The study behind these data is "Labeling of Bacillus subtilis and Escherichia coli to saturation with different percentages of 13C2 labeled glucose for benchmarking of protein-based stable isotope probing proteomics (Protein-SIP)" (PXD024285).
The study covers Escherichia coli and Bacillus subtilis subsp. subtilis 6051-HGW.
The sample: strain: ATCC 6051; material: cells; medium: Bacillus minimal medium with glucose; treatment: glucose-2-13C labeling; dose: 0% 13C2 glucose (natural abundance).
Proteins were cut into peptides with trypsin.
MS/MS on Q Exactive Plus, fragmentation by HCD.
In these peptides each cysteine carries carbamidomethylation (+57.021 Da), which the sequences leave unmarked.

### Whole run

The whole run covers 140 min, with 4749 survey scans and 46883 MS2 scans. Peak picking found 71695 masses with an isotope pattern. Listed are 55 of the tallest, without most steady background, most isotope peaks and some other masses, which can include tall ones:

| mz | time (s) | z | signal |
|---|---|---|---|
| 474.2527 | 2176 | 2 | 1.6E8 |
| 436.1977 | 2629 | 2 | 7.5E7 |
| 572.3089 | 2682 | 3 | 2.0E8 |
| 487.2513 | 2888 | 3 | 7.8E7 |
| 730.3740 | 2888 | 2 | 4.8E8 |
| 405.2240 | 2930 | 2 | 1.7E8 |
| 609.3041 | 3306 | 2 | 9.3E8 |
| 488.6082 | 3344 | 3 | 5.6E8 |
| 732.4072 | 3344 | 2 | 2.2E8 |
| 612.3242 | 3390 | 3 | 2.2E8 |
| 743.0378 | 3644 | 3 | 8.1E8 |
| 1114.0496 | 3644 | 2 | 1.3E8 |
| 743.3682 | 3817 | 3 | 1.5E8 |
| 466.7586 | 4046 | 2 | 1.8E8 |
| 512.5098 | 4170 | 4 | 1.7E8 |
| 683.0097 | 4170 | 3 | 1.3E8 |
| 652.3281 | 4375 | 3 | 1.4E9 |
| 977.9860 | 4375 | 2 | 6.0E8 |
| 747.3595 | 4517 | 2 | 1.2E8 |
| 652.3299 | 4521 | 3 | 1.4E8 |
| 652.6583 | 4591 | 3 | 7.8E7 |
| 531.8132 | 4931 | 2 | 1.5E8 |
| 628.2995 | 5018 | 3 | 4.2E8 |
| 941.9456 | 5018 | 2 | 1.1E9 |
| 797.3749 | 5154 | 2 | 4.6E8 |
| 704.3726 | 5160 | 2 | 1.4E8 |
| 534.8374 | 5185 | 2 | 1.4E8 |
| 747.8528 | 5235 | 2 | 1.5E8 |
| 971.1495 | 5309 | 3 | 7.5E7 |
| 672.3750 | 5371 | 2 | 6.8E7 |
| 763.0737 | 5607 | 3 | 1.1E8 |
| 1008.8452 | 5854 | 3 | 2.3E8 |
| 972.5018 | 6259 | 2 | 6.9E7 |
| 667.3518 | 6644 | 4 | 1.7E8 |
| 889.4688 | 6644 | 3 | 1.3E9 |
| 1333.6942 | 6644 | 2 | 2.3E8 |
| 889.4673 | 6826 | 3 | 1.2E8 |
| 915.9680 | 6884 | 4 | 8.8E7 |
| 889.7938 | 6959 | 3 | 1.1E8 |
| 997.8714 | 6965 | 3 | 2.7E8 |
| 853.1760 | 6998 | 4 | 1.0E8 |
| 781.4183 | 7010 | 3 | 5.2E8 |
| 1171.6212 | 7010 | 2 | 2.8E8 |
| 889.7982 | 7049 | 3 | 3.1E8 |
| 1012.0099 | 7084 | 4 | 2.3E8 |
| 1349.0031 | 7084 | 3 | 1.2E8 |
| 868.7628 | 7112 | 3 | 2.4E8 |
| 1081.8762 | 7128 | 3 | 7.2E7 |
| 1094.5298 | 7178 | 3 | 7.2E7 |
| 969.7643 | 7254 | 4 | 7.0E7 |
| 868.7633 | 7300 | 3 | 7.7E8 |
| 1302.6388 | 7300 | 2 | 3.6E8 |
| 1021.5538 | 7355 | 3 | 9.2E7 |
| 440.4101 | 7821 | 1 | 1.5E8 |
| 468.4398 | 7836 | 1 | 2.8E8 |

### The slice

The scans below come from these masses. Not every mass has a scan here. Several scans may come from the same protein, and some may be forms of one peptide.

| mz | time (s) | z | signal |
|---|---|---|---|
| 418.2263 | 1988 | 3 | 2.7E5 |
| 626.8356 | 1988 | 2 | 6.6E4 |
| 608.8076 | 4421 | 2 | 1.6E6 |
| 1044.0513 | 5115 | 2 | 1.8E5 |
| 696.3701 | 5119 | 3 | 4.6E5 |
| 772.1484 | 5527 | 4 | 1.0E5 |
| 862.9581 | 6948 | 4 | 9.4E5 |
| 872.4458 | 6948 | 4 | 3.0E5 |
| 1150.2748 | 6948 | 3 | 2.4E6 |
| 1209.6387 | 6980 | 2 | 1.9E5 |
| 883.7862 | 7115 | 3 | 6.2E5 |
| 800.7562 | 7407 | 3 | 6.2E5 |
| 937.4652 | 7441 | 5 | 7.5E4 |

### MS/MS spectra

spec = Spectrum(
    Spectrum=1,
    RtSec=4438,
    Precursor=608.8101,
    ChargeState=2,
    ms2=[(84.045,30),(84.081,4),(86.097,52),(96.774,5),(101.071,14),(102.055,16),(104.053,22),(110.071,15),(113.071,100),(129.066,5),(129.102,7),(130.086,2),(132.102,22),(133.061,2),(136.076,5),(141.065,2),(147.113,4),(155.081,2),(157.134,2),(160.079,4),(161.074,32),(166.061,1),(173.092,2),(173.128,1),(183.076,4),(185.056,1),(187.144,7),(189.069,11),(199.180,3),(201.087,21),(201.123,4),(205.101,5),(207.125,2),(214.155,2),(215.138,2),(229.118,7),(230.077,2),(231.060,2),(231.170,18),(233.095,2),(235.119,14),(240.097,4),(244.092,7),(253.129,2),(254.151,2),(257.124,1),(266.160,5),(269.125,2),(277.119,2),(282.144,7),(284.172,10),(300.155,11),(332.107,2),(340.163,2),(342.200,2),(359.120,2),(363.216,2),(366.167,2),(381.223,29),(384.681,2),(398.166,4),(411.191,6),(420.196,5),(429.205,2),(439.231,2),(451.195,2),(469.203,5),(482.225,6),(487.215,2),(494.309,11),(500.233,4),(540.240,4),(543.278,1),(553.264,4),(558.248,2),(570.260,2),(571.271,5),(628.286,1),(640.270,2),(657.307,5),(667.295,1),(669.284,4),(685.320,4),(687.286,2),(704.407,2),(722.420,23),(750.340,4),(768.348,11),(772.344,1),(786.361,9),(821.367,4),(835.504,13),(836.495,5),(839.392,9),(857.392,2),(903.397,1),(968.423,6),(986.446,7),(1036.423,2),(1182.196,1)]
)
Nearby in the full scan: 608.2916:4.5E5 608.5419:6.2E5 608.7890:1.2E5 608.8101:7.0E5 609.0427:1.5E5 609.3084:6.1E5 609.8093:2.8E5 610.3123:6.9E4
Peak annotations:
132.10: y1
231.17: y2
201.09: b2
300.16: b3
429.21: b4
500.23: b5
571.27: b6
628.29: b7
685.32: b8
786.36: b9
857.39: b10
986.45: b11
342.20: y3-H2O
183.08: b2-H2O
282.14: b3-H2O
411.19: b4-H2O
482.23: b5-H2O
553.26: b6-H2O
667.30: b8-H2O
768.35: b9-H2O
839.39: b10-H2O
968.42: b11-H2O
102.06: a1
173.09: a2
543.28: a6
257.12: int. AAGG
84.05: imm. E-H2O
86.10: imm. L/I
Match: EAVEAAGGTAEVI
Match confidence: probable, 90%

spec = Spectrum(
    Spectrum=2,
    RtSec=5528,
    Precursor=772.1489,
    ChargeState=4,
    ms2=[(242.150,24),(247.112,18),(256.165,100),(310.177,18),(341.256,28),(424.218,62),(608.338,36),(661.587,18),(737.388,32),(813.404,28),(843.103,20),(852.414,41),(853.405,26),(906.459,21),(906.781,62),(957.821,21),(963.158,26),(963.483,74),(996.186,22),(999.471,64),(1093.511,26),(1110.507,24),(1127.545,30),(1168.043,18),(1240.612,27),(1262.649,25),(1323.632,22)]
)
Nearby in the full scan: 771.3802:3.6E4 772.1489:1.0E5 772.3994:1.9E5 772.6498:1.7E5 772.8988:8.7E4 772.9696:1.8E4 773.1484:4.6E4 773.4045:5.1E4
Peak annotations:
310.18: y2
424.22: y3
608.34: y5
737.39: y6
852.41: y7
999.47: y8
1127.55: y9
1240.61: y10
813.40: y13^2
1323.63: y22^2
906.46: y23^3
963.16: y25^3
996.19: y26^3
256.17: b3
1110.51: y9-NH3
242.15: int. LQ
Match: VVGIAGSDEKIDYLKQELQFDEAINYK
Match confidence: confident, 99%

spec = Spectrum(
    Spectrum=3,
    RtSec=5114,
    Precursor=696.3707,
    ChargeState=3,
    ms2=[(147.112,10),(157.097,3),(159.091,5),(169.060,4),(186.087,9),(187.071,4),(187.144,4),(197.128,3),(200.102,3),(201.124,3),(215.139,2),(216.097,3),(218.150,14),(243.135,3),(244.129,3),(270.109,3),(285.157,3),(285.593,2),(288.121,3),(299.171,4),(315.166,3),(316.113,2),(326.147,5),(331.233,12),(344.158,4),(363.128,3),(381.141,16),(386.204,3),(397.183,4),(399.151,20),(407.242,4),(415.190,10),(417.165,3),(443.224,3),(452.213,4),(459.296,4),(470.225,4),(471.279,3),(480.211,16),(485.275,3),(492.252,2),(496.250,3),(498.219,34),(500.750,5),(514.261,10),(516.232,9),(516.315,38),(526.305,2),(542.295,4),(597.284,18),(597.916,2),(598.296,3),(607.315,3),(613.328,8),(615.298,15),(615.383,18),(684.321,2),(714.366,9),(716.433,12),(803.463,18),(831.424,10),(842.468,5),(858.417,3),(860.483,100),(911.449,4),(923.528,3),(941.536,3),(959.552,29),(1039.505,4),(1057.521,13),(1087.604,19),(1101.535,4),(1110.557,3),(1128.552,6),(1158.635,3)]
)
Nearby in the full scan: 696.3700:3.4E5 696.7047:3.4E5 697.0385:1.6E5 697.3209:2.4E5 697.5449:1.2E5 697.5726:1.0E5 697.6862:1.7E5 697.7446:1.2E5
Peak annotations:
147.11: y1
218.15: y2
331.23: y3
459.30: y4
516.32: y5
615.38: y6
716.43: y7
803.46: y8
860.48: y9
959.55: y10
1087.60: y12
1158.64: y13
187.07: b2
316.11: b3
417.17: b4
516.23: b5
615.30: b6
714.37: b7
858.42: b9
1057.52: b12
1128.55: b13
201.12: y2-NH3
842.47: y9-H2O
941.54: y10-H2O
471.28: y10-H2O^2
169.06: b2-H2O
399.15: b4-H2O
498.22: b5-H2O
597.28: b6-H2O
911.45: b10-H2O
1039.51: b12-H2O
288.12: a3
157.10: int. VG
186.09: int. GQ
200.10: int. GAA
216.10: int. SGA
244.13: int. VSG
285.16: int. VGQ
299.17: int. GQI
315.17: int. VSGA
386.20: int. TVGQ
Match: EGETVVVSGAAGAVGSTVGQIAK
Match confidence: confident, 99%

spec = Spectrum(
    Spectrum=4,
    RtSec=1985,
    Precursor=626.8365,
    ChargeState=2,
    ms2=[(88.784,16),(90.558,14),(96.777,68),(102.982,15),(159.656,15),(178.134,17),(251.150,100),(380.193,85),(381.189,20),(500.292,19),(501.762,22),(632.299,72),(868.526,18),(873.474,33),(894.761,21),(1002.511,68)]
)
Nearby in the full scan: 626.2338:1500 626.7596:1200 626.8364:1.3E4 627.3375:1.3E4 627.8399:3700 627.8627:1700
Peak annotations:
632.30: y6
873.47: y8
1002.51: y9
501.76: y9^2
251.15: b2
380.19: b3
Match: LHELKPSEGSR
Match confidence: probable, 90%

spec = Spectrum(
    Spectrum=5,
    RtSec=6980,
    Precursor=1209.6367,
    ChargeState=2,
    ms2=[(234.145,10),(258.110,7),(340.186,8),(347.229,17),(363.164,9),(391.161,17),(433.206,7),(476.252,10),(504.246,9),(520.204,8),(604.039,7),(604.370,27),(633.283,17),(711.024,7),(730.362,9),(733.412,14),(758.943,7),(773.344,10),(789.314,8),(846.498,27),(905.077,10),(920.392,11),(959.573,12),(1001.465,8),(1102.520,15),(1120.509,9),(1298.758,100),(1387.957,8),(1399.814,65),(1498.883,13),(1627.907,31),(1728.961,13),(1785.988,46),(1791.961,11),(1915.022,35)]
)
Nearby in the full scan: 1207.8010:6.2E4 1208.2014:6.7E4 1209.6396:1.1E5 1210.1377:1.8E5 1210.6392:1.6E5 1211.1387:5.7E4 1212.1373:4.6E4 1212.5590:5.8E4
Peak annotations:
234.15: y2
347.23: y3
604.37: y6
733.41: y7
846.50: y8
959.57: y9
1298.76: y12
1399.81: y13
1498.88: y14
1627.91: y15
1728.96: y16
1785.99: y17
1915.02: y18
433.21: b4
504.25: b5
633.28: b6
920.39: b9
1120.51: b11
773.34: b8-H2O
1001.47: b10-H2O
1102.52: b11-H2O
476.25: a5
258.11: int. AEG
340.19: int. PEL
391.16: int. N[+0.9840]GFA
Match: LN[+0.9840]GFAEGTEVTPELLLETGVISK
Match confidence: probable, 95%

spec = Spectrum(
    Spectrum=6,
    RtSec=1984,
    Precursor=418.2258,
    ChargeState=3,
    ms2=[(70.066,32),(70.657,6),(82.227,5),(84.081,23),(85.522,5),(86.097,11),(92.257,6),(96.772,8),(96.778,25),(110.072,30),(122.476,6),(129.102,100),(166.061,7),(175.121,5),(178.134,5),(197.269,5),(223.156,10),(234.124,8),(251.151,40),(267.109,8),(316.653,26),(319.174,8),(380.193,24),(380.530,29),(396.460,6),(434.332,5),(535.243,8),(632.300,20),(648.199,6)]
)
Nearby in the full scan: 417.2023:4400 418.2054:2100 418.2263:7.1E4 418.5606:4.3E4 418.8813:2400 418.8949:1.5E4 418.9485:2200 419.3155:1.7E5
The same neutral mass as scan 4, in a different charge state and at about the same time. Recurring here: that scan's b2, b3 and y6.
Peak annotations:
175.12: y1
319.17: y3
535.24: y5
632.30: y6
316.65: y6^2
380.53: y10^3
251.15: b2
380.19: b3
223.16: a2
267.11: int. HE
70.07: imm. P
84.08: imm. K-NH3
86.10: imm. L/I
110.07: imm. H
Match: LHELKPSEGSR
Match confidence: confident, 99%

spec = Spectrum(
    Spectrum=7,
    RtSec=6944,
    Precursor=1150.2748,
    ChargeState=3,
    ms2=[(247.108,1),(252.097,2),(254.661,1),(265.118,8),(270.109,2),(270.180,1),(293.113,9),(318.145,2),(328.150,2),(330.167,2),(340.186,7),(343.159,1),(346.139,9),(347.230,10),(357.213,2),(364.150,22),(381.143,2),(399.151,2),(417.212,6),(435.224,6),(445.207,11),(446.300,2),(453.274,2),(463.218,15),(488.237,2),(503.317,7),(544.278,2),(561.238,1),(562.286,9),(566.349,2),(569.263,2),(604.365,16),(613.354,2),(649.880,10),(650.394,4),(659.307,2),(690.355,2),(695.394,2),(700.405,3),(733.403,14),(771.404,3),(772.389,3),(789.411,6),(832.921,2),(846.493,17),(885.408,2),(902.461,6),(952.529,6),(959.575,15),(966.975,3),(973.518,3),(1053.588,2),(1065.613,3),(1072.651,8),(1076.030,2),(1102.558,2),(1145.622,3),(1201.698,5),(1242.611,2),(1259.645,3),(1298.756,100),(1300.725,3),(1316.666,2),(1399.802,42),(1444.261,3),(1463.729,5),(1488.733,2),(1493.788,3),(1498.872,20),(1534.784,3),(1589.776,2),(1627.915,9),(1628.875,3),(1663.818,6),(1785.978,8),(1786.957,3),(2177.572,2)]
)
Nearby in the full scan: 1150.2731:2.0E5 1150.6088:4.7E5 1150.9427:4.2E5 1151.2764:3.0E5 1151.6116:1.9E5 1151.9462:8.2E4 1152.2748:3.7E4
Relative to scan 5, the neutral mass is about 1030.54 Da heavier. Recurring here: scan 5's y7, y8, y9, y12, y13, y14, y15 and y17. Shifted by that mass: scan 5's b4 to 1463.73 (b13 here), b5 to 1534.78 (b14 here), b6 to 1663.82 (b15 here).
Peak annotations:
347.23: y3
446.30: y4
503.32: y5
604.37: y6
733.40: y7
846.49: y8
959.58: y9
1072.65: y10
1201.70: y11
1298.76: y12
649.88: y12^2
1399.80: y13
700.41: y13^2
1498.87: y14
1627.92: y15
1785.98: y17
1444.26: y27^2
1493.79: y28^2
293.11: b2
364.15: b3
463.22: b4
562.29: b5
789.41: b7
1145.62: b10
1259.65: b11
1316.67: b12
1463.73: b13
1534.78: b14
1663.82: b15
1076.03: b20^2
346.14: b3-H2O
445.21: b4-H2O
544.28: b5-H2O
659.31: b6-NH3
771.40: b7-H2O
772.39: b7-NH3
902.46: b17-H2O^2
966.98: b18-H2O^2
265.12: a2
435.22: a4
270.18: int. AVV
328.15: int. TPE
330.17: int. TEV
340.19: int. PEL
343.16: int. NLD
357.21: int. LDK
566.35: int. PELLL
695.39: int. PELLLE
Match: EYAVVNLDKLNGFAEGTEVTPELLLETGVISK
Match confidence: confident, 99%

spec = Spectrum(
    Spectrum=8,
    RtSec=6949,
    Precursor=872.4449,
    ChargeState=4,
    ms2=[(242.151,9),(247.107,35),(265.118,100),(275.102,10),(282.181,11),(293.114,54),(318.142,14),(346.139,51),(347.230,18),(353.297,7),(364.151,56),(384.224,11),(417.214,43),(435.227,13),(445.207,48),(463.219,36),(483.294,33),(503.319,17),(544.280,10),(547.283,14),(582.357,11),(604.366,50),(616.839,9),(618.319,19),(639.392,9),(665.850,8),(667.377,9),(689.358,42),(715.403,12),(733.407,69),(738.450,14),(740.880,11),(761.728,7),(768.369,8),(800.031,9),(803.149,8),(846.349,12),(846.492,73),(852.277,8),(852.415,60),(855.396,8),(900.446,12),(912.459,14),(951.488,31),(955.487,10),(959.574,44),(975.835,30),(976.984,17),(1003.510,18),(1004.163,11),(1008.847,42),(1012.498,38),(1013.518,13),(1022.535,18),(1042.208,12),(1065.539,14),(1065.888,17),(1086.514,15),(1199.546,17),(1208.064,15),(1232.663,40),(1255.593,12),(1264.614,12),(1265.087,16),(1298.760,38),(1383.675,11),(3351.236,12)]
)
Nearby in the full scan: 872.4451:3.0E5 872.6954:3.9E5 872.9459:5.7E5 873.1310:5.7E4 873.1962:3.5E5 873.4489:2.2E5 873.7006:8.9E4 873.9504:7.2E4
Peak annotations:
347.23: y3
503.32: y5
604.37: y6
733.41: y7
846.49: y8
959.57: y9
1298.76: y12
912.46: y17^2
976.98: y18^2
1012.50: y19^2
975.84: y27^3
1008.85: y28^3
1065.54: y30^3
293.11: b2
364.15: b3
463.22: b4
1208.06: b22^2
1264.61: b23^2
715.40: y7-H2O
1003.51: y19-H2O^2
275.10: b2-H2O
346.14: b3-H2O
445.21: b4-H2O
544.28: b5-H2O
852.42: b16-NH3^2
1086.51: b20-NH3^2
1199.55: b22-NH3^2
1255.59: b23-H2O^2
265.12: a2
384.22: int. AVVN
Match: EYAVVNLDKLNGFAEGTEVTPELLLETGVISK plus a calcium ion in place of two protons (+37.947 Da), site not determined
Match confidence: possible, 40%
Alternative assignments: another sequence or form [possible, 60%]

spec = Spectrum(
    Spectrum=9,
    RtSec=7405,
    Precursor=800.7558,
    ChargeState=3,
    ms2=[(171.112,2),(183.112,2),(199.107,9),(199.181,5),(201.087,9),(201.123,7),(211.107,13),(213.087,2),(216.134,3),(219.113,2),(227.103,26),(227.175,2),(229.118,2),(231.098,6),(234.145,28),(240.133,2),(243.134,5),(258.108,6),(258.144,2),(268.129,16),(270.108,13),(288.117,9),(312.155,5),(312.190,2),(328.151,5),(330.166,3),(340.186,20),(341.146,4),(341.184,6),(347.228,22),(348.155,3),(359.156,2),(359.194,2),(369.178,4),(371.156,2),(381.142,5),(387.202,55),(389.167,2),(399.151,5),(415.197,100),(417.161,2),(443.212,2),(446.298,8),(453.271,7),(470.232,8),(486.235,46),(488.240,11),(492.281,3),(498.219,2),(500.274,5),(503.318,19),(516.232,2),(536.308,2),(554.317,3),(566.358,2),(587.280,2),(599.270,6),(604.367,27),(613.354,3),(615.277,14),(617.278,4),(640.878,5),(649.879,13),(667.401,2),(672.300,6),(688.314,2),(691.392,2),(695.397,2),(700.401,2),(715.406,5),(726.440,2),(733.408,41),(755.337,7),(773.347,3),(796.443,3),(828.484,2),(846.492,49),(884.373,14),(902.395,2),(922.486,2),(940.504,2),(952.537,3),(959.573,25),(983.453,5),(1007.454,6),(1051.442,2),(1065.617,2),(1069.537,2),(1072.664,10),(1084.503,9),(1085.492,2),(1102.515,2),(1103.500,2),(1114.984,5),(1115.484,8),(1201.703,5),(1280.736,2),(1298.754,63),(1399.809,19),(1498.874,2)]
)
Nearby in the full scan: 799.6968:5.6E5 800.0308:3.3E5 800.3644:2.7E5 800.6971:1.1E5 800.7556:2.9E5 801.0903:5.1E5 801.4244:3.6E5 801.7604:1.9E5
Relative to scan 5, the neutral mass is about 18.01 Da lighter. Recurring here: that scan's y3, y6, y7, y8, y9, y12, y13 and y14. Moved by the same mass: scan 5's b4 to 415.20, b5 to 486.24, b6 to 615.28, b9 to 902.40, b11 to 1102.52.
Peak annotations:
234.15: y2
347.23: y3
446.30: y4
503.32: y5
604.37: y6
733.41: y7
846.49: y8
959.57: y9
1072.66: y10
1201.70: y11
1298.75: y12
649.88: y12^2
1399.81: y13
700.40: y13^2
1498.87: y14
211.11: b2
268.13: b3
415.20: b4
486.24: b5
615.28: b6
672.30: b7
773.35: b8
902.40: b9
1102.52: b11
216.13: y2-H2O
828.48: y8-H2O
1280.74: y12-H2O
640.88: y12-H2O^2
755.34: b8-H2O
884.37: b9-H2O
983.45: b10-H2O
1084.50: b11-H2O
183.11: a2
240.13: a3
387.20: a4
587.28: a6
171.11: int. TP-CO
199.11: int. TP
199.18: int. LL-CO
201.09: int. AE
201.12: int. VT
213.09: int. TE-H2O
219.11: int. FA
227.10: int. PE
227.18: int. LL
229.12: int. EV
231.10: int. TE
243.13: int. EL
258.11: int. AEG
258.14: int. TGV
270.11: int. EGT-H2O
288.12: int. EGT
312.16: int. TEV-H2O
328.15: int. TPE
330.17: int. TEV
340.19: int. PEL
348.16: int. FAE
359.16: int. AEGT
417.16: int. EGTE
453.27: int. PELL
566.36: int. PELLL
695.40: int. PELLLE
Match: LN[-17.0265]GFAEGTEVTPELLLETGVISK
Match confidence: likely, 75%
Alternative assignments: another sequence or form [unlikely, 25%]

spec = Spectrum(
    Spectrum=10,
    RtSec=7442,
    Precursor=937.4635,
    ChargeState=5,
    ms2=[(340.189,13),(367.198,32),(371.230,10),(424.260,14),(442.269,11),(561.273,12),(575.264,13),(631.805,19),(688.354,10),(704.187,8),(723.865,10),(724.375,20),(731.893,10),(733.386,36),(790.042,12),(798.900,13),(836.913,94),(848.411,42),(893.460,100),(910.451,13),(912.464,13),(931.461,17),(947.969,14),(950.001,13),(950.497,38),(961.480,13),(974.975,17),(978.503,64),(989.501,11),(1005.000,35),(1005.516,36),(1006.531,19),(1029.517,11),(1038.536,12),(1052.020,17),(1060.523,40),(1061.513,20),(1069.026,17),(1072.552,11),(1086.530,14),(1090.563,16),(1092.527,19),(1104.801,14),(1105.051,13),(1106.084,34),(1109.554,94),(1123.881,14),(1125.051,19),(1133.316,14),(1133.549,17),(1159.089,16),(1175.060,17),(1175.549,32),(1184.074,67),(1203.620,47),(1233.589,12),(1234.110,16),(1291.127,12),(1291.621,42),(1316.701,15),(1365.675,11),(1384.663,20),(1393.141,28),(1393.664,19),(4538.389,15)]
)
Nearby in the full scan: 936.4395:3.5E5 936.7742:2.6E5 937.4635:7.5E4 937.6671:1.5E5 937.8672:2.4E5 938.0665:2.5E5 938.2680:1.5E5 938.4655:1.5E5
Peak annotations: none
Match: unassigned

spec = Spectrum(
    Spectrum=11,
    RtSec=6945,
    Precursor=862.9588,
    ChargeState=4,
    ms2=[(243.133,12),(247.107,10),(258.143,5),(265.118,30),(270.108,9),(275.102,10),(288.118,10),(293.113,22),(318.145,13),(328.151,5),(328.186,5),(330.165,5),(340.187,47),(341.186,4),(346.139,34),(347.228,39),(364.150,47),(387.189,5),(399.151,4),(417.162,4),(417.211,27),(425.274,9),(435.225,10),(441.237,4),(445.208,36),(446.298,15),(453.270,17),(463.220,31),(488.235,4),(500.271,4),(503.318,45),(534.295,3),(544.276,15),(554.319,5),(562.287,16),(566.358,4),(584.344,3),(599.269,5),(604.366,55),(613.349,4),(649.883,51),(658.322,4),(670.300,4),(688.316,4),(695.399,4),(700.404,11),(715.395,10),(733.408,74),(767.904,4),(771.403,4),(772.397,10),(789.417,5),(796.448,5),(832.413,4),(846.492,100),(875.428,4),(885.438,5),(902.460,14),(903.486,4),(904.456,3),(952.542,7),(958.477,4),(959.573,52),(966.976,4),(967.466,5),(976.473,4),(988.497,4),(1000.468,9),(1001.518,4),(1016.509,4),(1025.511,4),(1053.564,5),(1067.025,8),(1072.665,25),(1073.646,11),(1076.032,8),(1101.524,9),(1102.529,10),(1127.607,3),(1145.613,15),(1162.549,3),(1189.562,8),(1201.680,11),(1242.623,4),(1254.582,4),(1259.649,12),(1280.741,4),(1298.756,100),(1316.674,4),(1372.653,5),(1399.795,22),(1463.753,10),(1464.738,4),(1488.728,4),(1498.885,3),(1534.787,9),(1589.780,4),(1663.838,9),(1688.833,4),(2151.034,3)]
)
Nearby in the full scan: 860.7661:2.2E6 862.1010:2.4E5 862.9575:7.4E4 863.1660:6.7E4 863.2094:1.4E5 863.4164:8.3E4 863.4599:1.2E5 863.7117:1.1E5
Same neutral mass as scan 7, in a different charge state and at about the same time. Recurring here: that scan's y8, y9, y10, y12, y12^2, y13, y13^2 and y14.
Peak annotations:
347.23: y3
446.30: y4
503.32: y5
604.37: y6
733.41: y7
846.49: y8
959.57: y9
1072.67: y10
1298.76: y12
649.88: y12^2
1399.80: y13
700.40: y13^2
1498.89: y14
293.11: b2
364.15: b3
463.22: b4
562.29: b5
789.42: b7
904.46: b8
1145.61: b10
1259.65: b11
1316.67: b12
1463.75: b13
1534.79: b14
767.90: b14^2
1663.84: b15
832.41: b15^2
1025.51: b19^2
2151.03: b20
1076.03: b20^2
715.40: y7-H2O
1280.74: y12-H2O
275.10: b2-H2O
346.14: b3-H2O
445.21: b4-H2O
544.28: b5-H2O
658.32: b6-H2O
771.40: b7-H2O
772.40: b7-NH3
1127.61: b10-H2O
1242.62: b11-NH3
902.46: b17-H2O^2
966.98: b18-H2O^2
967.47: b18-NH3^2
1016.51: b19-H2O^2
1067.03: b20-H2O^2
1464.74: b27-H2O^2
265.12: a2
435.23: a4
534.30: a5
243.13: int. EL
258.14: int. TGV
270.11: int. EGT-H2O
288.12: int. EGT
328.15: int. TPE
330.17: int. TEV
340.19: int. PEL
387.19: int. GTEV
417.16: int. EGTE
441.24: int. TPEL
453.27: int. PELL
566.36: int. PELLL
695.40: int. PELLLE
Match: EYAVVNLDKLNGFAEGTEVTPELLLETGVISK
Match confidence: confident, 99%

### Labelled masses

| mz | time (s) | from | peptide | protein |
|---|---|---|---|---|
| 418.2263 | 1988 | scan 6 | LHELKPSEGSR | rplO |
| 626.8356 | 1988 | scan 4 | LHELKPSEGSR | rplO |
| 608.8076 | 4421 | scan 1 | EAVEAAGGTAEVI | rplO |
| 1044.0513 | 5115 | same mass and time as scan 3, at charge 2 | EGETVVVSGAAGAVGSTVGQIAK | yfmJ |
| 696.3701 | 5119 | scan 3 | EGETVVVSGAAGAVGSTVGQIAK | yfmJ |
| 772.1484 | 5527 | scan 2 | VVGIAGSDEKIDYLKQELQFDEAINYK | yfmJ |
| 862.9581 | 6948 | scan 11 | EYAVVNLDKLNGFAEGTEVTPELLLETGVISK | rplO |
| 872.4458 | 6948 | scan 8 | EYAVVNLDKLNGFAEGTEVTPELLLETGVISK with a calcium ion in place of two protons (+37.947 Da) (unlocalised) (only a guess) | rplO, if the peptide is right |
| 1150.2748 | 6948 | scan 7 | EYAVVNLDKLNGFAEGTEVTPELLLETGVISK | rplO |
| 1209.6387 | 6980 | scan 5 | LN[+0.9840]GFAEGTEVTPELLLETGVISK | rplO |
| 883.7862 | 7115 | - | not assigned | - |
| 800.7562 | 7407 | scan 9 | LN[-17.0265]GFAEGTEVTPELLLETGVISK (uncertain) | rplO, if the peptide is right |
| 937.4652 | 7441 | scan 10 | not assigned | - |

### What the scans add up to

- Scans 1, 4, 5, 6, 7 and 11: 4 peptides of Large ribosomal subunit protein uL15 (rplO, P19946). These scans cover residues 3-13, 73-104 and 134-146 of its 146 residues. Scans 8 and 9 may belong here too.
- Scans 2 and 3: 2 peptides of Putative NADP-dependent oxidoreductase YfmJ (yfmJ, O34812). These scans cover residues 145-167 and 173-199 of its 339 residues.